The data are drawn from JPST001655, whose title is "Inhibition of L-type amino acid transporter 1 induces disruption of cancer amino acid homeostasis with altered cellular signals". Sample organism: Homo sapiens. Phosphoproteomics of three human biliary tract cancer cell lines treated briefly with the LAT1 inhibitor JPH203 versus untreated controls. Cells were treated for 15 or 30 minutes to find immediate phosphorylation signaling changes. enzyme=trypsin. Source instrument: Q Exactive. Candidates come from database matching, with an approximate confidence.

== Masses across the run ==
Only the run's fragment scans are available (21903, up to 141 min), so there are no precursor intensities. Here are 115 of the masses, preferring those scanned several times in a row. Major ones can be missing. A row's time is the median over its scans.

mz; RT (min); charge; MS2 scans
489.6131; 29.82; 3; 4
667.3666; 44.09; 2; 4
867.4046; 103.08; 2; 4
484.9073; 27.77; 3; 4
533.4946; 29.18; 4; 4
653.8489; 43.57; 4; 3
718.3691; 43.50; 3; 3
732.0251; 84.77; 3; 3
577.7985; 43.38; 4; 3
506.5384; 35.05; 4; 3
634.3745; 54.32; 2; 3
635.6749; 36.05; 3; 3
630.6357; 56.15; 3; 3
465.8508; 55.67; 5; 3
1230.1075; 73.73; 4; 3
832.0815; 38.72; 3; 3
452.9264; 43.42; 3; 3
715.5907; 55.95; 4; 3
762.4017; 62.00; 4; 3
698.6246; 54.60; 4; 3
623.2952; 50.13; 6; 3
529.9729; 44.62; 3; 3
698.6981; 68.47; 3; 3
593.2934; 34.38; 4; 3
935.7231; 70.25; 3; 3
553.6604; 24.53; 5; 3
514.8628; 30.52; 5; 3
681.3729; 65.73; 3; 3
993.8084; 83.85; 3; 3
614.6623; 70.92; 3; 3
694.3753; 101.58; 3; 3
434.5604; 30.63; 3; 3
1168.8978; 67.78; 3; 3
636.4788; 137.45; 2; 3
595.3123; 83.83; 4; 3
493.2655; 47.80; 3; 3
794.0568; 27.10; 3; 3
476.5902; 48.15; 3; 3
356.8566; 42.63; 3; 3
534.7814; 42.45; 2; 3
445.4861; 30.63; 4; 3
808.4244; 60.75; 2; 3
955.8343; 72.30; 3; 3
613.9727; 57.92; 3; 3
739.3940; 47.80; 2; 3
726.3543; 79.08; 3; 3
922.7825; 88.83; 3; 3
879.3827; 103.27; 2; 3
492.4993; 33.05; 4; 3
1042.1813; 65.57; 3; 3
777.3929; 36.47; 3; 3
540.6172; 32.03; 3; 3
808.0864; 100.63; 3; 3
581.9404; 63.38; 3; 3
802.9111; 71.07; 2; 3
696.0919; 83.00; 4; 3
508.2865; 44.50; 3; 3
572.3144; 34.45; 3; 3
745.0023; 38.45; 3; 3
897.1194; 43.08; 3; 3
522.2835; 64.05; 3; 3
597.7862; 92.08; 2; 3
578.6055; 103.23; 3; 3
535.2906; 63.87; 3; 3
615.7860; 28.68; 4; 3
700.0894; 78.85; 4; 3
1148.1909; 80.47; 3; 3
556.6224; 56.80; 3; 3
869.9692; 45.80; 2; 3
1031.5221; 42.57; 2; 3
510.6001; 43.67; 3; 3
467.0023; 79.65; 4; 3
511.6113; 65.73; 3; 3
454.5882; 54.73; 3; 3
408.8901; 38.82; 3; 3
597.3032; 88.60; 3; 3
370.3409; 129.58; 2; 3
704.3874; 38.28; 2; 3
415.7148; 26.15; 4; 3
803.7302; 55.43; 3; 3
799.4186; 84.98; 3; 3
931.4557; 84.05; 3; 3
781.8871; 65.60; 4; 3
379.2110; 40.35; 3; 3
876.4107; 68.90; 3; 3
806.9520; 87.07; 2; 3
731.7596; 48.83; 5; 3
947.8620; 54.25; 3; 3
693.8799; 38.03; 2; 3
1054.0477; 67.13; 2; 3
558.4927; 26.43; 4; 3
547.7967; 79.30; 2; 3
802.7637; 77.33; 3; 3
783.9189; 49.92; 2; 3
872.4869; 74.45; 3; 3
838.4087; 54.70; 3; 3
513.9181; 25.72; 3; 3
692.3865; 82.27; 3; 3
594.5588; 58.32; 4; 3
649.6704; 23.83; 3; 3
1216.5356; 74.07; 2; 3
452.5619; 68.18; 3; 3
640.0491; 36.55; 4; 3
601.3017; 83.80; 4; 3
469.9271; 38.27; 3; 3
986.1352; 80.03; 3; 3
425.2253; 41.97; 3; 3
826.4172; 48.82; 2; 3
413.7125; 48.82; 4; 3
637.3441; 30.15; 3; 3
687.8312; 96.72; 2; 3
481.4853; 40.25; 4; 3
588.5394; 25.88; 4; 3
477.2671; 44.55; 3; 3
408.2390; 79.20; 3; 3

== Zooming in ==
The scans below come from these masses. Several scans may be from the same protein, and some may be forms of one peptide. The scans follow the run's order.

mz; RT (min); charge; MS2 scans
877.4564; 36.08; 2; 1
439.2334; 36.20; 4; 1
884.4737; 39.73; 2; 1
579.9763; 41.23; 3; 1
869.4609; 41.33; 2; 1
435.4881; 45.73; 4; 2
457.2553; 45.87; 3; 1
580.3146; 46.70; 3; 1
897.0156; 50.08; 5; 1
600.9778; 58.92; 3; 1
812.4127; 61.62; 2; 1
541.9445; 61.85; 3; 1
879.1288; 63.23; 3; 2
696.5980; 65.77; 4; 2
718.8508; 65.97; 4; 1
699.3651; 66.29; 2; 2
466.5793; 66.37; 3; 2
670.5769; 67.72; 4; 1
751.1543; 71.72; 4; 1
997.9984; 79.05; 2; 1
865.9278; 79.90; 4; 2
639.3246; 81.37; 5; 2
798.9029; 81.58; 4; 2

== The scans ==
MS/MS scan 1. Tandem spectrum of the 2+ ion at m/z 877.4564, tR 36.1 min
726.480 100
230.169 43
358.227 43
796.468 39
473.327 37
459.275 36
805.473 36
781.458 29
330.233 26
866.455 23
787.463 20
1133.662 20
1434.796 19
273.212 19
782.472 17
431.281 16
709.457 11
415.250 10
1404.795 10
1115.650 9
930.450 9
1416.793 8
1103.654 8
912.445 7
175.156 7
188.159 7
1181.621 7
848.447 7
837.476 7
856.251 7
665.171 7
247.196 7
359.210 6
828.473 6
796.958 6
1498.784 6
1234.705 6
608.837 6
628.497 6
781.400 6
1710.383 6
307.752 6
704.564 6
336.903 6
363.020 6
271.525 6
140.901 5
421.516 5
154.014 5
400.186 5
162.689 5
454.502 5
Marked peaks: 473.327 (y2 +PK[TMT6plex]); 726.480 (y4 +PR); 358.227 (b1 +[TMT6plex]-Q); 459.275 (b2 +T); 709.457 (y4-NH3); 930.450 (b7-H3PO4); 330.233 (a1); 431.281 (a2); 828.473 (precursor-H3PO4++); 230.169 (cleaved tag)
Top hit: [TMT6plex]-QTPM[Oxidation]ASS[Phospho]PRPK[TMT6plex], probability 0.85; alternatively [TMT6plex]-QTPM[Oxidation]AS[Phospho]SPRPK[TMT6plex], probability 0.05
The peaks do not settle the modification site.
From: Heterochromatin protein 1-binding protein 3 (HP1BP3, Q5SSJ5)

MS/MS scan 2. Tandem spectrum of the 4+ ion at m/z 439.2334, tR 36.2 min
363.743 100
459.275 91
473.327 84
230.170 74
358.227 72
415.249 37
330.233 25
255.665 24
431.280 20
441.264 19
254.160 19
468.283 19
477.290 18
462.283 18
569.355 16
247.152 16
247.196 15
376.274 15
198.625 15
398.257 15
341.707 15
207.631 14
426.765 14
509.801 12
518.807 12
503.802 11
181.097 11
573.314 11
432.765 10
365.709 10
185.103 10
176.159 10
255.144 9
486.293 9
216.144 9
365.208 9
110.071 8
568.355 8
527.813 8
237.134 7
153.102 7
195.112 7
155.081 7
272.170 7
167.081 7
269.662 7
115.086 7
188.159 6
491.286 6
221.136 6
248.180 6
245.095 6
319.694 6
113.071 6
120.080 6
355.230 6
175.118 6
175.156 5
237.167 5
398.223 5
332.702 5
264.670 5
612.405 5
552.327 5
The same neutral mass as scan 1, in a different charge state and at about the same time. Shared peaks include scan 1's b1, b2 and y2.
Marked peaks: 376.274 (y1 +K[TMT6plex]); 473.327 (y2 +P); 237.167 (y2++); 363.743 (y4++ +PR); 358.227 (b1 +[TMT6plex]-Q); 459.275 (b2 +T); 612.405 (y3-NH3); 355.230 (y4-NH3++); 398.257 (y5-H3PO4++); 477.290 (y7-H3PO4++); 441.264 (b2-H2O); 330.233 (a1); 431.280 (a2); 245.095 (int(PM[Oxidation])); 254.160 (int(PR)); 230.170 (cleaved tag)
Top hit: [TMT6plex]-QTPM[Oxidation]ASS[Phospho]PRPK[TMT6plex], probability 0.90
From: Heterochromatin protein 1-binding protein 3 (HP1BP3, Q5SSJ5)

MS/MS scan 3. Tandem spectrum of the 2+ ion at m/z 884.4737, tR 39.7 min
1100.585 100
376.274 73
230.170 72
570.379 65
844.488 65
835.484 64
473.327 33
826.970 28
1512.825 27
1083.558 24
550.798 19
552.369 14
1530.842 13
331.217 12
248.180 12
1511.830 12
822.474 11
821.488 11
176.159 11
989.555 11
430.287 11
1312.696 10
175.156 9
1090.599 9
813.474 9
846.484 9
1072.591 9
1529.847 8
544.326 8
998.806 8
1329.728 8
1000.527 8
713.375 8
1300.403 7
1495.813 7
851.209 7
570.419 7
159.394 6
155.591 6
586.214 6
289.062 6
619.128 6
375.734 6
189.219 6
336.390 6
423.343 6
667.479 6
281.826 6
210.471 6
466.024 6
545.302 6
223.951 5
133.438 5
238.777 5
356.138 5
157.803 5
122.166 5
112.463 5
Marked peaks: 376.274 (y1 +K[TMT6plex]); 473.327 (y2 +P); 570.379 (y3 +P); 331.217 (b1 +[TMT6plex]-T); 430.287 (b2 +V); 544.326 (b3 +N); 552.369 (y3-H2O); 1000.527 (b7-NH3); 1100.585 (b8-H3PO4); 550.798 (b8-H3PO4++); 835.484 (precursor-H3PO4++); 230.170 (cleaved tag)
Top hit: [TMT6plex]-TVNSTRET[Phospho]PPK[TMT6plex], probability 0.95
From: Heterochromatin protein 1-binding protein 3 (HP1BP3, Q5SSJ5)

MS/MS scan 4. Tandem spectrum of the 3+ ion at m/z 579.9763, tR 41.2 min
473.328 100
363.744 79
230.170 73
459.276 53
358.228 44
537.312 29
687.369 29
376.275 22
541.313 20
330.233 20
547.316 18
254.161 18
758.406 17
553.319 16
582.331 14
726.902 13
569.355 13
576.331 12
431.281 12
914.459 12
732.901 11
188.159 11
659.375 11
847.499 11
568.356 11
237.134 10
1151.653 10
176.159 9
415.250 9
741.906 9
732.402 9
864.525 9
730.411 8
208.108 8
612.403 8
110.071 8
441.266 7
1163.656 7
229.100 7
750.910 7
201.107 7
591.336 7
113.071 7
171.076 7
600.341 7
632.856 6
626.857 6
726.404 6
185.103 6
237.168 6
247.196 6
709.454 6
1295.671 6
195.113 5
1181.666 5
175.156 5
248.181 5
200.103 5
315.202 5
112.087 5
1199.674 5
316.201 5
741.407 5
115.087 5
Against scan 1, the neutral mass is about 15.99 Da lighter. Shared peaks include scan 1's b1, b2 and y2.
Marked peaks: 376.275 (y1 +K[TMT6plex]); 473.328 (y2 +P); 237.168 (y2++); 363.744 (y4++ +PR); 358.228 (b1 +[TMT6plex]-Q); 459.276 (b2 +T); 687.369 (b4 +PM); 758.406 (b5 +A); 612.403 (y3-NH3); 709.454 (y4-NH3); 1181.666 (y9-H3PO4); 591.336 (y9-H3PO4++); 441.266 (b2-H2O); 914.459 (b7-H3PO4); 330.233 (a1); 431.281 (a2); 659.375 (a4); 730.411 (a5); 547.316 (precursor-H3PO4+++); 201.107 (int(PM-CO)); 229.100 (int(PM)); 254.161 (int(PR)); 112.087 (R-NH3 immonium); 230.170 (cleaved tag)
Top hit: [TMT6plex]-QTPMASS[Phospho]PRPK[TMT6plex], probability 0.90; alternatively [TMT6plex]-QTPMAS[Phospho]SPRPK[TMT6plex], probability 0.10
The peaks do not settle the modification site.
From: Heterochromatin protein 1-binding protein 3 (HP1BP3, Q5SSJ5)

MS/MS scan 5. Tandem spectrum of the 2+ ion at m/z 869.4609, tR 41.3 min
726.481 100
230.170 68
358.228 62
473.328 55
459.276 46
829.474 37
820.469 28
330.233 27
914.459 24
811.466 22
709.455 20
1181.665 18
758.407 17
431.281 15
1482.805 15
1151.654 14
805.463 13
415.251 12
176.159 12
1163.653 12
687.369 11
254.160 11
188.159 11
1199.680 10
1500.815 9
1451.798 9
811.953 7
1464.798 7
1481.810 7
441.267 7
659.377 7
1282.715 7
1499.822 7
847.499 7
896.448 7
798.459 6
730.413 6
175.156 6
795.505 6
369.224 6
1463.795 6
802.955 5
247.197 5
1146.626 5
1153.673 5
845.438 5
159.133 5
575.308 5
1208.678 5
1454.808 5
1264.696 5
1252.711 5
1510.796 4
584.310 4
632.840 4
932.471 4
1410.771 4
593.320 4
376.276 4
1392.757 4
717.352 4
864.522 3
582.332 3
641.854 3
Same neutral mass as scan 4, in a different charge state and at about the same time. The peaks in common include scan 4's b1, b2, b4, b5, y1 and y2.
Marked peaks: 376.276 (y1 +K[TMT6plex]); 473.328 (y2 +P); 726.481 (y4 +PR); 358.228 (b1 +[TMT6plex]-Q); 459.276 (b2 +T); 687.369 (b4 +PM); 758.407 (b5 +A); 845.438 (b6 +S); 709.455 (y4-NH3); 795.505 (y5-H3PO4); 1181.665 (y9-H3PO4); 1282.715 (y10-H3PO4); 641.854 (y10-H3PO4++); 441.267 (b2-H2O); 914.459 (b7-H3PO4); 584.310 (b9-H3PO4++); 632.840 (b10-H3PO4++); 330.233 (a1); 431.281 (a2); 659.377 (a4); 730.413 (a5); 820.469 (precursor-H3PO4++); 254.160 (int(PR)); 230.170 (cleaved tag)
Top hit: [TMT6plex]-QTPMASS[Phospho]PRPK[TMT6plex], probability 0.99
From: Heterochromatin protein 1-binding protein 3 (HP1BP3, Q5SSJ5)

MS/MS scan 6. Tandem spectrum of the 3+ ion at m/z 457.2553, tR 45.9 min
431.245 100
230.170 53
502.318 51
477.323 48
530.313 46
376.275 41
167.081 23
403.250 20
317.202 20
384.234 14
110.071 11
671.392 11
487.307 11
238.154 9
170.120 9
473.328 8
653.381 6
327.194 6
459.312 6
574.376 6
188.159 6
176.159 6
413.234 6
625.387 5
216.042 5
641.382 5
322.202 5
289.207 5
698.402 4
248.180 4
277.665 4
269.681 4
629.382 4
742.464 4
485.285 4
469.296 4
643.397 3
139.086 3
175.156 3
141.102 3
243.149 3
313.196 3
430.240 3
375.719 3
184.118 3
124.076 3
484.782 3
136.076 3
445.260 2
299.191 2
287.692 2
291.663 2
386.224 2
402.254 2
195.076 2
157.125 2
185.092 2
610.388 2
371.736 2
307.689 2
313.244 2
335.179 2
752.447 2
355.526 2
Marked peaks: 376.275 (y1 +K[TMT6plex]); 477.323 (y2 +T); 574.376 (y3 +P); 287.692 (y3++); 317.202 (b1 +[TMT6plex]-S); 431.245 (b2 +N); 530.313 (b3 +V); 629.382 (b4 +V); 459.312 (y2-H2O); 643.397 (y4-H3PO4); 322.202 (y4-H3PO4++); 742.464 (y5-H3PO4); 371.736 (y5-H3PO4++); 413.234 (b2-H2O); 698.402 (b5-H3PO4); 289.207 (a1); 403.250 (a2); 502.318 (a3); 230.170 (cleaved tag)
Top hit: [TMT6plex]-SNVVS[Phospho]PTK[TMT6plex], probability 0.99
From: La-related protein 4 (LARP4, Q71RC2)

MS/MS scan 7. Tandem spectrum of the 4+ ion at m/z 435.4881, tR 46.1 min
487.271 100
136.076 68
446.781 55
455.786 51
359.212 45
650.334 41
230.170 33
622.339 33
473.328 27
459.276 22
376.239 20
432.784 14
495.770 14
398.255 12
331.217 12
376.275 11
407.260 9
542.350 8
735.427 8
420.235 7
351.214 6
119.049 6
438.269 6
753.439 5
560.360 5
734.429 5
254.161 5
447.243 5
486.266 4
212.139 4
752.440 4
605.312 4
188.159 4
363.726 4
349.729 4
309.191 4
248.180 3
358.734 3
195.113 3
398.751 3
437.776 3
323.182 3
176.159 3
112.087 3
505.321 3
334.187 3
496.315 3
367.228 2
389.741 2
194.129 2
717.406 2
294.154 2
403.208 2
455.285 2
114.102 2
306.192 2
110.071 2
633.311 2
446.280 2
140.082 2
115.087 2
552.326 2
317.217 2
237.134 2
Marked peaks: 376.275 (y1 +K[TMT6plex]); 473.328 (y2 +P); 447.243 (y5++ +PRS[Phospho]); 495.770 (y6++ +P); 359.212 (b1 +[TMT6plex]-E); 487.271 (b2 +Q); 650.334 (b3 +Y); 542.350 (y3-H3PO4); 349.729 (y4-H3PO4++); 398.255 (y5-H3PO4++); 446.781 (y6-H3PO4++); 496.315 (y7-H3PO4++); 633.311 (b3-NH3); 331.217 (a1); 459.276 (a2); 622.339 (a3); 195.113 (int(PP)); 254.161 (int(PR)); 351.214 (int(PPR)); 112.087 (R-NH3 immonium); 136.076 (Y immonium); 230.170 (cleaved tag)
Top hit: [TMT6plex]-EQYVPPRS[Phospho]PK[TMT6plex], probability 0.99
From: La-related protein 4 (LARP4, Q71RC2)

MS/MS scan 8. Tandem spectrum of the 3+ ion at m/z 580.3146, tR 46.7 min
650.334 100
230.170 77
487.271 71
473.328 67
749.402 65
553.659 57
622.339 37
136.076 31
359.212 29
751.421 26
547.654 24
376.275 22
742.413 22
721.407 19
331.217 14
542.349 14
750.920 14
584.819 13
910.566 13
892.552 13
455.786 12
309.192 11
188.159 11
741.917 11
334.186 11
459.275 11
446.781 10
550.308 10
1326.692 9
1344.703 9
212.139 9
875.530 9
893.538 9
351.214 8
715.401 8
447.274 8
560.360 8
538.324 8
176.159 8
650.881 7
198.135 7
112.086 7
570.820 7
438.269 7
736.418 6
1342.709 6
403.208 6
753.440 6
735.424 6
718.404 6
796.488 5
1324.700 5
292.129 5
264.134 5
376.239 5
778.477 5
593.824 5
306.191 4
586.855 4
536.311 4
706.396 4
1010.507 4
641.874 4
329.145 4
Same neutral mass as scan 7, in a different charge state. Shared peaks include that scan's b1, b2, b3, y1 and y2.
Marked peaks: 376.275 (y1 +K[TMT6plex]); 473.328 (y2 +P); 359.212 (b1 +[TMT6plex]-E); 487.271 (b2 +Q); 650.334 (b3 +Y); 749.402 (b4 +V); 550.308 (b7++ +PPR); 542.349 (y3-H3PO4); 892.552 (y6-H3PO4); 446.781 (y6-H3PO4++); 641.874 (y9-H3PO4++); 584.819 (b8-H3PO4++); 331.217 (a1); 459.275 (a2); 622.339 (a3); 721.407 (a4); 547.654 (precursor-H3PO4+++); 264.134 (int(QY-CO)); 292.129 (int(QY)); 351.214 (int(PPR)); 112.086 (R-NH3 immonium); 136.076 (Y immonium); 230.170 (cleaved tag)
Top hit: [TMT6plex]-EQYVPPRS[Phospho]PK[TMT6plex], probability 0.99
From: La-related protein 4 (LARP4, Q71RC2)

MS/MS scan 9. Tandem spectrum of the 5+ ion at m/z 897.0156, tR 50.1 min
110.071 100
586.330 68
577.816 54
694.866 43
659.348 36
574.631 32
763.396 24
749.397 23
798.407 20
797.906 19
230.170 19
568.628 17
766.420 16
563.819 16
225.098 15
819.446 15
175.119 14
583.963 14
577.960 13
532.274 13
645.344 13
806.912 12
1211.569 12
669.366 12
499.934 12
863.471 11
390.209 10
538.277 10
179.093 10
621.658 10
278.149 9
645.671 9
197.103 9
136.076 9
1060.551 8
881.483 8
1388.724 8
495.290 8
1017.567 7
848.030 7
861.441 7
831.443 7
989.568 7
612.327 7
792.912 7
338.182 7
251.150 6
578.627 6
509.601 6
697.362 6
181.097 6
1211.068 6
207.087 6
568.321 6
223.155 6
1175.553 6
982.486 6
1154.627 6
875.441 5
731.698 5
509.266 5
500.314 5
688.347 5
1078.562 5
Marked peaks: 175.119 (y1 +R); 390.209 (y3 +SQ); 586.330 (y5 +PV); 500.314 (b2 +[TMT6plex]-NR); 1017.567 (b7); 1154.627 (b8 +H); 577.816 (b8++); 659.348 (b9++ +Y); 1388.724 (b10 +A); 694.866 (b10++); 763.396 (b11++ +H); 509.266 (b11+++); 806.912 (b12++ +S); 538.277 (b12+++); 875.441 (b13++ +H); 583.963 (b13+++); 621.658 (b14+++ +L); 688.347 (b16+++ +AE); 568.321 (y5-H2O); 669.366 (y6-H3PO4); 766.420 (y7-H3PO4); 863.471 (y8-H3PO4); 797.906 (b12-H2O++); 989.568 (a7); 197.103 (int(HS-CO)); 207.087 (int(HS-H2O)); 223.155 (int(HL-CO)); 225.098 (int(HS)); 251.150 (int(HL)); 338.182 (int(SHL)); 110.071 (H immonium); 136.076 (Y immonium); 230.170 (cleaved tag); 509.601 (b11+++ isotope); 798.407 (b12-H2O++ isotope)
Top hit: [TMT6plex]-NRPGLSYHYAHSHLAEEEGEDK[TMT6plex]EDS[Phospho]QPPT[Phospho]PVSQR isolated at M+2, probability 0.55; alternatively [TMT6plex]-NRPGLSYHYAHS[Phospho]HLAEEEGEDK[TMT6plex]EDSQPPT[Phospho]PVSQR isolated at M+2, probability 0.40
The peaks do not settle the modification site.
From: Zinc finger protein ubi-d4 (DPF2, Q92785)

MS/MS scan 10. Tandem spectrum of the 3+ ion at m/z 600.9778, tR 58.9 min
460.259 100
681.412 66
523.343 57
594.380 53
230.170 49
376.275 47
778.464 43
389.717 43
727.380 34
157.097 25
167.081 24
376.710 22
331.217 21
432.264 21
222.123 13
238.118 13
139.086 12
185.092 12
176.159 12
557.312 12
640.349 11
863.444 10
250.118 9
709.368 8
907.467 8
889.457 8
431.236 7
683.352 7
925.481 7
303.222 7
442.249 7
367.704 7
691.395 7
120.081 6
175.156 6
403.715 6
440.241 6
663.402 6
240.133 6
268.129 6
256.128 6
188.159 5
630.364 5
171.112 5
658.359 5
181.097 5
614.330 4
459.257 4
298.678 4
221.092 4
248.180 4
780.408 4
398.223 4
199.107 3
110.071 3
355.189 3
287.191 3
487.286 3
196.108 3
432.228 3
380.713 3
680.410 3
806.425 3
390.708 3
Marked peaks: 376.275 (y1 +K[TMT6plex]); 523.343 (y2 +F); 594.380 (y3 +A); 681.412 (y4 +S); 778.464 (y5 +P); 331.217 (b1 +[TMT6plex]-T); 460.259 (b2 +E); 557.312 (b3 +P); 658.359 (b4 +T); 663.402 (y4-H2O); 442.249 (b2-H2O); 640.349 (b4-H2O); 727.380 (b5-H3PO4); 925.481 (b7-H3PO4); 303.222 (a1); 432.264 (a2); 630.364 (a4); 157.097 (int(PS-CO)); 167.081 (int(PS-H2O)); 171.112 (int(PT-CO)); 181.097 (int(PT-H2O)); 185.092 (int(PS)); 199.107 (int(PT)); 238.118 (int(PSA-H2O)); 256.128 (int(PSA)); 120.081 (F immonium); 230.170 (cleaved tag)
Top hit: [TMT6plex]-TEPTS[Phospho]PTPSAFK[TMT6plex], probability 0.90; alternatively [TMT6plex]-TEPTSPT[Phospho]PSAFK[TMT6plex], probability 0.10
The peaks do not settle the modification site.
From: Proline and serine-rich protein 1 (PROSER1, Q86XN7)

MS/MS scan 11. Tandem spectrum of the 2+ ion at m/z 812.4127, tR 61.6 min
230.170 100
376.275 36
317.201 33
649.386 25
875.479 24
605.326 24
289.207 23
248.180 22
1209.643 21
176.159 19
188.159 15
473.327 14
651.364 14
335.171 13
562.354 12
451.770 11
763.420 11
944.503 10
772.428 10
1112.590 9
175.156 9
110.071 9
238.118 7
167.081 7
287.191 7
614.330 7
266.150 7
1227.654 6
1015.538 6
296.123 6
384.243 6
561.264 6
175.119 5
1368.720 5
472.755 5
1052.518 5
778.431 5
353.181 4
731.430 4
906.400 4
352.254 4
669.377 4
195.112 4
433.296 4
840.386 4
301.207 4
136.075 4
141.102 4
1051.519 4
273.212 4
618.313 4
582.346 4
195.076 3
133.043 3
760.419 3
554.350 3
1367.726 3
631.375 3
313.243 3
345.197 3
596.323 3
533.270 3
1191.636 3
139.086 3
Marked peaks: 376.275 (y1 +K[TMT6plex]); 562.354 (y2 +W); 649.386 (y3 +S); 778.431 (y4 +E); 875.479 (y5 +P); 317.201 (b1 +[TMT6plex]-S); 582.346 (b4 +PPA); 631.375 (y3-H2O); 760.419 (y4-H2O); 944.503 (y6-H3PO4); 472.755 (y6-H3PO4++); 1015.538 (y7-H3PO4); 1112.590 (y8-H3PO4); 1209.643 (y9-H3PO4); 605.326 (y9-H3PO4++); 651.364 (b5-H3PO4); 289.207 (a1); 554.350 (a4); 763.420 (precursor-H3PO4++); 195.112 (int(PP)); 266.150 (int(PPA)); 230.170 (cleaved tag)
Top hit: [TMT6plex]-SPPAS[Phospho]PESWK[TMT6plex], probability 0.99
From: Chromosome alignment-maintaining phosphoprotein 1 (CHAMP1, Q96JM3)

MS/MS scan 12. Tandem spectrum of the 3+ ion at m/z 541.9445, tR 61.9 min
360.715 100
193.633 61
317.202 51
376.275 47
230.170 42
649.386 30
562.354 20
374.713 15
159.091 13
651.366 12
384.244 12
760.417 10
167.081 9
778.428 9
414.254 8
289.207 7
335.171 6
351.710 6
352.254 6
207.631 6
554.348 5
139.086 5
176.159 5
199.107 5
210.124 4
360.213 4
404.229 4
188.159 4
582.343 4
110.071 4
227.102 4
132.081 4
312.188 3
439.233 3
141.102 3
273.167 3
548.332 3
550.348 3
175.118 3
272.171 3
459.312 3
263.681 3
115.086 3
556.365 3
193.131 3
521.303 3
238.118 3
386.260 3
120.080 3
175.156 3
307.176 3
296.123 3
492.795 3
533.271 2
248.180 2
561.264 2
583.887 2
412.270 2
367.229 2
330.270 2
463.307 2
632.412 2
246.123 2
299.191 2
Same neutral mass as scan 11, at another charge and at about the same time. The peaks in common include scan 11's b1, b4, y1, y2, y3 and y4.
Marked peaks: 376.275 (y1 +K[TMT6plex]); 562.354 (y2 +W); 649.386 (y3 +S); 778.428 (y4 +E); 317.202 (b1 +[TMT6plex]-S); 414.254 (b2 +P); 582.343 (b4 +PA); 273.167 (y2-NH3++); 760.417 (y4-H2O); 651.366 (b5-H3PO4); 289.207 (a1); 386.260 (a2); 554.348 (a4); 159.091 (W immonium); 230.170 (cleaved tag)
Top hit: [TMT6plex]-SPPAS[Phospho]PESWK[TMT6plex], probability 0.99
From: Chromosome alignment-maintaining phosphoprotein 1 (CHAMP1, Q96JM3)

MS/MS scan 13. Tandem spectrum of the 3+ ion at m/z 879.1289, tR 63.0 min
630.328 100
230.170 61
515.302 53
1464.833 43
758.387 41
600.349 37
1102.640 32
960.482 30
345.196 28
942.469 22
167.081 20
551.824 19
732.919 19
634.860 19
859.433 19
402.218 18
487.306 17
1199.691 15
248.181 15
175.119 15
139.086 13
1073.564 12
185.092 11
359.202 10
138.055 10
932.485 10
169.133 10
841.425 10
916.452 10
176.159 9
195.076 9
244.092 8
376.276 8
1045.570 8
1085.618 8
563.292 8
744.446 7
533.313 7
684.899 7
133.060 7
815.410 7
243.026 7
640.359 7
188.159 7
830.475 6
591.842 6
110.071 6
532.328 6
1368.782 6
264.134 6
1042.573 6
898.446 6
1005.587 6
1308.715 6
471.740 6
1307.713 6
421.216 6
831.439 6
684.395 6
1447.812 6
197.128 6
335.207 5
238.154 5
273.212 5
Marked peaks: 175.119 (y1 +R); 359.202 (y3 +PS); 1005.587 (y7); 1102.640 (y8 +P); 551.824 (y8++); 1199.691 (y9 +P); 600.349 (y9++); 345.196 (b1 +[TMT6plex]-D); 402.218 (b2 +G); 515.302 (b3 +L); 630.328 (b4 +N[Deamidated]); 758.387 (b5 +Q); 1085.618 (y8-NH3); 591.842 (y9-NH3++); 634.860 (y10-H2O++); 684.395 (y11-H2O++); 1464.833 (y12-H2O); 732.919 (y12-H2O++); 841.425 (b6-H3PO4); 942.469 (b7-H3PO4); 487.306 (a3); 167.081 (int(SP-H2O)); 169.133 (int(PV-CO)); 185.092 (int(SP)); 197.128 (int(PV)); 244.092 (int(N[Deamidated]Q)); 744.446 (int(PSTTK[TMT6plex])); 230.170 (cleaved tag); 684.899 (y11-H2O++ isotope)
Top hit: [TMT6plex]-DGLN[Deamidated]QT[Phospho]TIPVSPPSTTK[TMT6plex]PSR, probability 0.85; alternatively other, probability 0.15
From: La-related protein 4 (LARP4, Q71RC2)

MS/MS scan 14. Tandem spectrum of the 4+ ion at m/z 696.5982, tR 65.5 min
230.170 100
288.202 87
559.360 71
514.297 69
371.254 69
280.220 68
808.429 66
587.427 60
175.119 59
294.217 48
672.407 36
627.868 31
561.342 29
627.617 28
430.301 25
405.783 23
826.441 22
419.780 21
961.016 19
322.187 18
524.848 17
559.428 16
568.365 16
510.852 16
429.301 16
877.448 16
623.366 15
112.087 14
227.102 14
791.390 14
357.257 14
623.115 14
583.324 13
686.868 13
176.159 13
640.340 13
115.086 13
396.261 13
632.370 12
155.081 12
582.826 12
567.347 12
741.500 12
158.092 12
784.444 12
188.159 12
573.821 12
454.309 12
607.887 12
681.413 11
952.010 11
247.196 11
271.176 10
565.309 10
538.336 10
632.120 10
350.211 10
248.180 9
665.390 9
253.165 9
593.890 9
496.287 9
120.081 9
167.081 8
Marked peaks: 175.119 (y1 +R); 288.202 (y2 +L); 514.297 (y4 +PE); 587.427 (b1 +[TMT6plex]-K[TMT6plex]); 294.217 (b1++); 741.500 (b3 +PG); 371.254 (b3++); 419.780 (b4++ +P); 524.848 (b6++ +PL); 158.092 (y1-NH3); 271.176 (y2-NH3); 496.287 (y4-H2O); 583.324 (y5-H3PO4); 640.340 (y6-H3PO4); 808.429 (y8-H3PO4); 559.360 (b7-H3PO4++); 607.887 (b8-H3PO4++); 672.407 (b9-H3PO4++); 559.428 (a1); 155.081 (int(PG)); 227.102 (int(PE)); 112.087 (R-NH3 immonium); 230.170 (cleaved tag)
Top hit: [TMT6plex]-K[TMT6plex]PGPPLS[Phospho]PEIRS[Phospho]PAGS[Phospho]PELR, probability 0.80; alternatively other, probability 0.20
From: Chromosome alignment-maintaining phosphoprotein 1 (CHAMP1, Q96JM3), if the peptide is right

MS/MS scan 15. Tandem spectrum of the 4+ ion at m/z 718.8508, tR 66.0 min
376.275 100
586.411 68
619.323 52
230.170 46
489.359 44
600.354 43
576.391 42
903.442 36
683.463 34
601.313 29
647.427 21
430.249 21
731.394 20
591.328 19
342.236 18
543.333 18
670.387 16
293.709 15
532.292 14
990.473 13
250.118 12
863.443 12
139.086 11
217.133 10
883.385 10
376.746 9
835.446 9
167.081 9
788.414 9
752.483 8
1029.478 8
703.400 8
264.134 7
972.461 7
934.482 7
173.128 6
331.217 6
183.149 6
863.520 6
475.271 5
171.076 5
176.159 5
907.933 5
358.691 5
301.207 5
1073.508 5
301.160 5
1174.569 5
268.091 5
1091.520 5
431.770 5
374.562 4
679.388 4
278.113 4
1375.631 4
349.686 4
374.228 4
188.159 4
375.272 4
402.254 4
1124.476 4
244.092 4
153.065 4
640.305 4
Marked peaks: 376.275 (y1 +K[TMT6plex]); 489.359 (y2 +L); 576.391 (y3 +S); 647.427 (y4 +A); 331.217 (b1 +[TMT6plex]-T); 475.271 (b3 +GS); 532.292 (b4 +G); 619.323 (b5 +S); 863.443 (b7 +PF); 934.482 (b8 +A); 601.313 (b5-H2O); 1174.569 (b11-H3PO4); 883.385 (b16-NH3++); 591.328 (a5); 835.446 (a7); 640.305 (int(PAREGE)); 230.170 (cleaved tag)
Top hit: [TMT6plex]-TGSGSPFAGNS[Phospho]PAREGEQDAASLK[TMT6plex], probability 0.99
From: Zinc finger CCCH domain-containing protein 4 (ZC3H4, Q9UPT8)

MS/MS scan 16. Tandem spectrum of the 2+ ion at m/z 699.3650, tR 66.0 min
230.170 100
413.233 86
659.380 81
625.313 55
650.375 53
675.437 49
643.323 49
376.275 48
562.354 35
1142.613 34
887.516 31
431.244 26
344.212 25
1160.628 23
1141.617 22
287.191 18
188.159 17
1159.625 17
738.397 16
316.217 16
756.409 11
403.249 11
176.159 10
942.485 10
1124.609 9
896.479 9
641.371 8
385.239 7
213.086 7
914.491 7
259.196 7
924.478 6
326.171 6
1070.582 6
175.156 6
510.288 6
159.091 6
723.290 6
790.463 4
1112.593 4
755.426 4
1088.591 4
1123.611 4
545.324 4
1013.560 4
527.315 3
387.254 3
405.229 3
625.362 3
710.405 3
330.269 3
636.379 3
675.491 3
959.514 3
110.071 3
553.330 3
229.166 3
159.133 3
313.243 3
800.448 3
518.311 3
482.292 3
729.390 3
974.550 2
Marked peaks: 376.275 (y1 +K[TMT6plex]); 562.354 (y2 +W); 675.437 (y3 +L); 790.463 (y4 +D); 887.516 (y5 +P); 287.191 (b1 +[TMT6plex]-G); 344.212 (b2 +G); 723.290 (b5 +S[Phospho]PD); 545.324 (y2-NH3); 1013.560 (y7-H3PO4); 413.233 (b3-H3PO4); 510.288 (b4-H3PO4); 625.313 (b5-H3PO4); 738.397 (b6-H3PO4); 924.478 (b7-H3PO4); 259.196 (a1); 316.217 (a2); 650.375 (precursor-H3PO4++); 213.086 (int(PD)); 326.171 (int(PDL)); 159.091 (W immonium); 230.170 (cleaved tag)
Top hit: [TMT6plex]-GGS[Phospho]PDLWK[TMT6plex], probability 0.99
From: Chromosome alignment-maintaining phosphoprotein 1 (CHAMP1, Q96JM3)

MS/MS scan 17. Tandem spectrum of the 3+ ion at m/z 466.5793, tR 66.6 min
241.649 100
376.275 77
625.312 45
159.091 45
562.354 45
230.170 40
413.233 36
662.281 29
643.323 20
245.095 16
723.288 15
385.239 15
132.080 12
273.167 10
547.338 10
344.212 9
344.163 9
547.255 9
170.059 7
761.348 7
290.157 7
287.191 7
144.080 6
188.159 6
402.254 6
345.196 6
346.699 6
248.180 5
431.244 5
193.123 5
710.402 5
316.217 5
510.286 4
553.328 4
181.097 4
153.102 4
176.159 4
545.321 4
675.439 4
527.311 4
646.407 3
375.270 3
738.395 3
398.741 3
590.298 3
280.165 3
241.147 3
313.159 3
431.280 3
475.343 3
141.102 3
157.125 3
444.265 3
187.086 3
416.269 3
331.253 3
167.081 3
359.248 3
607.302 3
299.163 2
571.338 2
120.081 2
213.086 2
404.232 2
The same neutral mass as scan 16, in a different charge state. Recurring here: that scan's b1, b2, b5, y1, y2 and y3.
Marked peaks: 376.275 (y1 +K[TMT6plex]); 562.354 (y2 +W); 675.439 (y3 +L); 444.265 (y5++ +PD); 287.191 (b1 +[TMT6plex]-G); 344.212 (b2 +G); 723.288 (b5 +S[Phospho]PD); 359.248 (y1-NH3); 273.167 (y2-NH3++); 413.233 (b3-H3PO4); 510.286 (b4-H3PO4); 625.312 (b5-H3PO4); 738.395 (b6-H3PO4); 316.217 (a2); 213.086 (int(PD)); 159.091 (W immonium); 230.170 (cleaved tag)
Top hit: [TMT6plex]-GGS[Phospho]PDLWK[TMT6plex], probability 0.99
From: Chromosome alignment-maintaining phosphoprotein 1 (CHAMP1, Q96JM3)

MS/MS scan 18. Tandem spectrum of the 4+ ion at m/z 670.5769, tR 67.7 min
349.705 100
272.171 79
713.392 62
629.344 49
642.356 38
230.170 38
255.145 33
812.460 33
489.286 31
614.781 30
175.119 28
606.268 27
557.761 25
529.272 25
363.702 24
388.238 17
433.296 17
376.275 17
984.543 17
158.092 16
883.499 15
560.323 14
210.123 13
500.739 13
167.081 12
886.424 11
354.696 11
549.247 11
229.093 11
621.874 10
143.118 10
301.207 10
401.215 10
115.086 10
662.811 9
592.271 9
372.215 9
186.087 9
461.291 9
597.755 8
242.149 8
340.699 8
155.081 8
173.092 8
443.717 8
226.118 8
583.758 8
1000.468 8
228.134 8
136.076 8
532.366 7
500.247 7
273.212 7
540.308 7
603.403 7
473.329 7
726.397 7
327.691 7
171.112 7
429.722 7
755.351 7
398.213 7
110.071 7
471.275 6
Marked peaks: 175.119 (y1 +R); 272.171 (y2 +P); 401.215 (y3 +E); 529.272 (y4 +Q); 642.356 (y5 +L); 713.392 (y6 +A); 812.460 (y7 +V); 883.499 (y8 +A); 984.543 (y9 +T); 301.207 (b1 +[TMT6plex]-A); 388.238 (b2 +S); 489.286 (b3 +T); 560.323 (b4 +A); 158.092 (y1-NH3); 255.145 (y2-NH3); 471.275 (b3-H2O); 629.344 (b5-H3PO4); 726.397 (b6-H3PO4); 886.424 (b7-H3PO4); 1000.468 (b8-H3PO4); 273.212 (a1); 461.291 (a3); 143.118 (int(AV-CO)); 155.081 (int(TA-H2O)); 171.112 (int(AV)); 173.092 (int(TA)); 186.087 (int(NA)); 228.134 (int(NI)); 229.093 (int(NN)); 242.149 (int(LQ)); 230.170 (cleaved tag)
Top hit: [TMT6plex]-ASTAS[Phospho]PC[Carbamidomethyl]NNNINAATAVALQEPR, probability 0.99
From: La-related protein 4 (LARP4, Q71RC2)

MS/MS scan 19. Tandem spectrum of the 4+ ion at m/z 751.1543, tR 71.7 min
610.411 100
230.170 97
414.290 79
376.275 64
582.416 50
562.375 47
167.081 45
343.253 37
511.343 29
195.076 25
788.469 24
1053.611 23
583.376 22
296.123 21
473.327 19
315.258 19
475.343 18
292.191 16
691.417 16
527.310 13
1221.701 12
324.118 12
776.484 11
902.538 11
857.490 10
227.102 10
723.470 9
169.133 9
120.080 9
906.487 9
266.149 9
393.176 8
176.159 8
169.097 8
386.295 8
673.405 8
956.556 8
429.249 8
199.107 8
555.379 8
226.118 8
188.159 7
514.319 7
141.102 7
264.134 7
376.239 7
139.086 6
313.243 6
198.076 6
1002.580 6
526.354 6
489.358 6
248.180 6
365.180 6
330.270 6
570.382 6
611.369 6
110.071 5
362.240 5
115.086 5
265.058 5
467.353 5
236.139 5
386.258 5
Marked peaks: 376.275 (y1 +K[TMT6plex]); 475.343 (y2 +V); 562.375 (y3 +S); 691.417 (y4 +E); 788.469 (y5 +P); 343.253 (b1 +[TMT6plex]-L); 414.290 (b2 +A); 511.343 (b3 +P); 610.411 (b4 +V); 673.405 (y4-H2O); 857.490 (y6-H3PO4); 429.249 (y6-H3PO4++); 956.556 (y7-H3PO4); 1053.611 (y8-H3PO4); 527.310 (y8-H3PO4++); 1221.701 (y10-H3PO4); 902.538 (y13-H3PO4++); 776.484 (b6-H3PO4); 1002.580 (b8-H3PO4); 315.258 (a1); 386.295 (a2); 582.416 (a4); 141.102 (int(AP-CO)); 169.097 (int(AP)); 199.107 (int(PE-CO)); 226.118 (int(PQ)); 227.102 (int(PE)); 265.058 (int(PS[Phospho])); 266.149 (int(PAP)); 526.354 (int(K[TMT6plex]PA)); 583.376 (int(PQK[TMT6plex])); 230.170 (cleaved tag)
Top hit: [TMT6plex]-LAPVPS[Phospho]PEPQK[TMT6plex]PAPVS[Phospho]PESVK[TMT6plex], probability 0.99
From: Chromosome alignment-maintaining phosphoprotein 1 (CHAMP1, Q96JM3)

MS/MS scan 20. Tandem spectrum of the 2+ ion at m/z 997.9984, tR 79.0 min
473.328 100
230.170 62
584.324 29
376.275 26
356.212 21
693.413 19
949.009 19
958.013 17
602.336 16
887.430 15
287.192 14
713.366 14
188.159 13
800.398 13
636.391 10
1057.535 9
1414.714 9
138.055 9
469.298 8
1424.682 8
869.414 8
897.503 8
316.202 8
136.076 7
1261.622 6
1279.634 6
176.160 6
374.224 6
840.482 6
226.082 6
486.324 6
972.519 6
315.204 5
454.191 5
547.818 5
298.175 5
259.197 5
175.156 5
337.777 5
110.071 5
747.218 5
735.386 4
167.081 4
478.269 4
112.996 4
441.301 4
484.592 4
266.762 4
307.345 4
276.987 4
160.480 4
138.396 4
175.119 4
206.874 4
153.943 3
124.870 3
Marked peaks: 376.275 (y1 +K[TMT6plex]); 473.328 (y2 +P); 636.391 (y3 +Y); 693.413 (y4 +G); 840.482 (y5 +F); 897.503 (y6 +G); 287.192 (b1 +[TMT6plex]-G); 454.191 (b2 +S[Phospho]); 356.212 (b2-H3PO4); 469.298 (b3-H3PO4); 584.324 (b4-H3PO4); 713.366 (b5-H3PO4); 800.398 (b6-H3PO4); 887.430 (b7-H3PO4); 1057.535 (b9-H3PO4); 1261.622 (b11-H3PO4); 1424.682 (b12-H3PO4); 259.197 (a1); 949.009 (precursor-H3PO4++); 136.076 (Y immonium); 230.170 (cleaved tag)
Top hit: [TMT6plex]-GS[Phospho]LDESSLGFGYPK[TMT6plex], probability 0.95
From: TNF receptor-associated factor 4 (TRAF4, Q9BUZ4)

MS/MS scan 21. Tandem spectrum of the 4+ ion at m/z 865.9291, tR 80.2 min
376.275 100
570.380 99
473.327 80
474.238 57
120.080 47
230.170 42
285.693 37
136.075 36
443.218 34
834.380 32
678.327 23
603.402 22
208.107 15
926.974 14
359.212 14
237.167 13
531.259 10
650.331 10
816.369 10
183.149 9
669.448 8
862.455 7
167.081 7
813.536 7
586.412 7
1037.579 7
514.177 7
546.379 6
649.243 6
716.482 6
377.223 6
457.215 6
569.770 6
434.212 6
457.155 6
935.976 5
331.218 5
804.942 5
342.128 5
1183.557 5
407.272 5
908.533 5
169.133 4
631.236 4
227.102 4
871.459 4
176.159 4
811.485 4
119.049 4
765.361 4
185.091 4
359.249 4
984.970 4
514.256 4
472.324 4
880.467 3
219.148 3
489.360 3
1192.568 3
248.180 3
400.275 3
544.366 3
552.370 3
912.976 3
Marked peaks: 376.275 (y1 +K[TMT6plex]); 473.327 (y2 +P); 237.167 (y2++); 570.380 (y3 +P); 285.693 (y3++); 669.448 (y4 +V); 359.212 (b1 +[TMT6plex]-E); 474.238 (b2 +N[Deamidated]); 531.259 (b3 +G); 678.327 (b4 +F); 984.970 (b13++); 359.249 (y1-NH3); 552.370 (y3-H2O); 457.215 (b2-NH3); 834.380 (b6-H3PO4); 871.459 (b12-H3PO4++); 935.976 (b13-H3PO4++); 1192.568 (b18-H3PO4++); 331.218 (a1); 650.331 (a4); 167.081 (int(SP-H2O)); 185.091 (int(SP)); 227.102 (int(EP)); 342.128 (int(DEP)); 457.155 (int(PEDD)); 514.177 (int(PEDDG)); 811.485 (int(PQIK[TMT6plex]D)); 908.533 (int(PPQIK[TMT6plex]D)); 120.080 (F immonium); 136.075 (Y immonium); 230.170 (cleaved tag)
Top hit: [TMT6plex]-EN[Deamidated]GFS[Phospho]SPPQIK[TMT6plex]DEPEDDGYFVPPK[TMT6plex], probability 0.90
From: DNA topoisomerase 1 (TOP1, P11387)

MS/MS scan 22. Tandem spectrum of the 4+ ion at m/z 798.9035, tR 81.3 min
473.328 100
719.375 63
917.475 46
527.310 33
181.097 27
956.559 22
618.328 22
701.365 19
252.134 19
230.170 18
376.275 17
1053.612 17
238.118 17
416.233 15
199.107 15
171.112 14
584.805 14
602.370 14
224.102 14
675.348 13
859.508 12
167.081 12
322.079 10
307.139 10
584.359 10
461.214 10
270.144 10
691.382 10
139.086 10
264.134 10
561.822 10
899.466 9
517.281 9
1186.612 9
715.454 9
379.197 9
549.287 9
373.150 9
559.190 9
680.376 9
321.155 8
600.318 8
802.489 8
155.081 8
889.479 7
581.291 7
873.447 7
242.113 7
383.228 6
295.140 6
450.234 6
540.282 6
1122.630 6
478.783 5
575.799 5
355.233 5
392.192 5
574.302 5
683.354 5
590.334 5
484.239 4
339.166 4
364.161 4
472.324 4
Marked peaks: 376.275 (y1 +K[TMT6plex]); 473.328 (y2 +P); 602.370 (y3 +E); 715.454 (y4 +L); 802.489 (y5 +S); 859.508 (y6 +G); 956.559 (y7 +P); 478.783 (y7++); 1053.612 (y8 +P); 527.310 (y8++); 416.233 (b2 +[TMT6plex]-AD); 517.281 (b3 +T); 618.328 (b4 +T); 719.375 (b5 +T); 917.475 (b7 +PT); 584.359 (y3-H2O); 1122.630 (y9-H3PO4); 561.822 (y9-H3PO4++); 600.318 (b4-H2O); 701.365 (b5-H2O); 899.466 (b7-H2O); 590.334 (a4); 691.382 (a5); 889.479 (a7); 155.081 (int(PG)); 171.112 (int(TP-CO)); 181.097 (int(TP-H2O)); 199.107 (int(TP)); 224.102 (int(PGS-H2O)); 242.113 (int(PGS)); 252.134 (int(PPG)); 339.166 (int(PGSP)); 484.239 (int(PGSLE)); 581.291 (int(PPGSLE)); 230.170 (cleaved tag)
Top hit: [TMT6plex]-ADTTTPTPT[Phospho]AILAPGSPAS[Phospho]PPGSLEPK[TMT6plex], probability 0.40; alternatively [TMT6plex]-ADTTTPTPTAILAPGS[Phospho]PAS[Phospho]PPGSLEPK[TMT6plex], probability 0.30; alternatively [TMT6plex]-ADTTTPT[Phospho]PTAILAPGSPAS[Phospho]PPGSLEPK[TMT6plex], probability 0.20
The peaks do not settle the modification site.
From: Bromodomain-containing protein 2 (BRD2, P25440)

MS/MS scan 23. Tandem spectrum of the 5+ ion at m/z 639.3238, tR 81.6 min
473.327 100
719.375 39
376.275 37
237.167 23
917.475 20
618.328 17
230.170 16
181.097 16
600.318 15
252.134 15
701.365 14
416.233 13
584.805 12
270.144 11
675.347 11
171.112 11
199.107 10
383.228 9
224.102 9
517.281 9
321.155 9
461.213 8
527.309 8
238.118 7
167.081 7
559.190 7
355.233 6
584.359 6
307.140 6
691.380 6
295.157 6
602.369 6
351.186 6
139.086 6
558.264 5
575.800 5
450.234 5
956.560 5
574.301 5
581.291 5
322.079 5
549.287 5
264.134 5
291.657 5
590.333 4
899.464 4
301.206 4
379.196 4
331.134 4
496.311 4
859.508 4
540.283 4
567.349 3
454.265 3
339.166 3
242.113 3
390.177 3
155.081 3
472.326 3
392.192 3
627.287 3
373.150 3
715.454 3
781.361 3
Marked peaks: 376.275 (y1 +K[TMT6plex]); 473.327 (y2 +P); 237.167 (y2++); 602.369 (y3 +E); 715.454 (y4 +L); 859.508 (y6 +GS); 956.560 (y7 +P); 527.309 (y8++ +P); 301.206 (b1 +[TMT6plex]-A); 416.233 (b2 +D); 517.281 (b3 +T); 618.328 (b4 +T); 719.375 (b5 +T); 917.475 (b7 +PT); 584.359 (y3-H2O); 600.318 (b4-H2O); 701.365 (b5-H2O); 899.464 (b7-H2O); 590.333 (a4); 691.380 (a5); 155.081 (int(PG)); 171.112 (int(TP-CO)); 181.097 (int(TP-H2O)); 199.107 (int(TP)); 224.102 (int(PGS-H2O)); 242.113 (int(PGS)); 252.134 (int(PPG)); 322.079 (int(PGS[Phospho])); 339.166 (int(SPPG)); 450.234 (int(PASPP)); 581.291 (int(PPGSLE)); 230.170 (cleaved tag)
Top hit: [TMT6plex]-ADTTTPTPT[Phospho]AILAPGS[Phospho]PASPPGSLEPK[TMT6plex], probability 0.35; alternatively [TMT6plex]-ADTTTPTPT[Phospho]AILAPGSPAS[Phospho]PPGSLEPK[TMT6plex], probability 0.30; alternatively [TMT6plex]-ADTTTPT[Phospho]PTAILAPGS[Phospho]PASPPGSLEPK[TMT6plex], probability 0.15; alternatively [TMT6plex]-ADTTTPT[Phospho]PTAILAPGSPAS[Phospho]PPGSLEPK[TMT6plex], probability 0.15
The peaks do not settle the modification site.
From: Bromodomain-containing protein 2 (BRD2, P25440)

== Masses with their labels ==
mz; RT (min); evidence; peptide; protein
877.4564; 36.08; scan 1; [TMT6plex]-QTPM[Oxidation]ASS[Phospho]PRPK[TMT6plex] (site uncertain); HP1BP3
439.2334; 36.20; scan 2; [TMT6plex]-QTPM[Oxidation]ASS[Phospho]PRPK[TMT6plex]; HP1BP3
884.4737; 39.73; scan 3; [TMT6plex]-TVNSTRET[Phospho]PPK[TMT6plex]; HP1BP3
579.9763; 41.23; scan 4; [TMT6plex]-QTPMASS[Phospho]PRPK[TMT6plex] (site uncertain); HP1BP3
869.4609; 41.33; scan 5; [TMT6plex]-QTPMASS[Phospho]PRPK[TMT6plex]; HP1BP3
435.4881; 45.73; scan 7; [TMT6plex]-EQYVPPRS[Phospho]PK[TMT6plex]; LARP4
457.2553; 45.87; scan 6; [TMT6plex]-SNVVS[Phospho]PTK[TMT6plex]; LARP4
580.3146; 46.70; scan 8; [TMT6plex]-EQYVPPRS[Phospho]PK[TMT6plex]; LARP4
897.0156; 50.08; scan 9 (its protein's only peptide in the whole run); [TMT6plex]-NRPGLSYHYAHSHLAEEEGEDK[TMT6plex]EDS[Phospho]QPPT[Phospho]PVSQR isolated at M+2 (site uncertain); DPF2 (rests on one peptide)
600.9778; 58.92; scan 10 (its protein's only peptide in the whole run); [TMT6plex]-TEPTS[Phospho]PTPSAFK[TMT6plex] (site uncertain); PROSER1 (rests on one peptide)
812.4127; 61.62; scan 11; [TMT6plex]-SPPAS[Phospho]PESWK[TMT6plex]; CHAMP1
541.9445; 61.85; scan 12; [TMT6plex]-SPPAS[Phospho]PESWK[TMT6plex]; CHAMP1
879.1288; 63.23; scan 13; [TMT6plex]-DGLN[Deamidated]QT[Phospho]TIPVSPPSTTK[TMT6plex]PSR; LARP4
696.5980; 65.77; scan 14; [TMT6plex]-K[TMT6plex]PGPPLS[Phospho]PEIRS[Phospho]PAGS[Phospho]PELR (uncertain); CHAMP1, if the peptide is right
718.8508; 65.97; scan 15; [TMT6plex]-TGSGSPFAGNS[Phospho]PAREGEQDAASLK[TMT6plex]; ZC3H4
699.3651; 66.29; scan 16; [TMT6plex]-GGS[Phospho]PDLWK[TMT6plex]; CHAMP1
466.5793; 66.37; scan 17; [TMT6plex]-GGS[Phospho]PDLWK[TMT6plex]; CHAMP1
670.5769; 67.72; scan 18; [TMT6plex]-ASTAS[Phospho]PC[Carbamidomethyl]NNNINAATAVALQEPR; LARP4
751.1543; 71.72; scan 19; [TMT6plex]-LAPVPS[Phospho]PEPQK[TMT6plex]PAPVS[Phospho]PESVK[TMT6plex]; CHAMP1
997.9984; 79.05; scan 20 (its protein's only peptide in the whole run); [TMT6plex]-GS[Phospho]LDESSLGFGYPK[TMT6plex]; TRAF4 (rests on one peptide)
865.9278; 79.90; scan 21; [TMT6plex]-EN[Deamidated]GFS[Phospho]SPPQIK[TMT6plex]DEPEDDGYFVPPK[TMT6plex]; TOP1
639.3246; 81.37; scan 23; [TMT6plex]-ADTTTPTPT[Phospho]AILAPGS[Phospho]PASPPGSLEPK[TMT6plex] (site uncertain); BRD2
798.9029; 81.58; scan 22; [TMT6plex]-ADTTTPTPT[Phospho]AILAPGSPAS[Phospho]PPGSLEPK[TMT6plex] (site uncertain); BRD2

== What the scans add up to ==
- Scans 1, 2, 3, 4 and 5: 2 peptides of Heterochromatin protein 1-binding protein 3 (HP1BP3, Q5SSJ5). These scans cover residues 44-54 and 150-160 of its 553 residues.
- Scans 6, 7, 8, 13 and 18: 4 peptides of La-related protein 4 (LARP4, Q71RC2). These scans cover residues 573-615, 643-650 and 715-724 of its 724 residues.
- Scans 11, 12, 16, 17 and 19: 3 peptides of Chromosome alignment-maintaining phosphoprotein 1 (CHAMP1, Q96JM3). These scans cover residues 199-219, 382-391 and 474-481 of its 812 residues. Scan 14 may belong here too.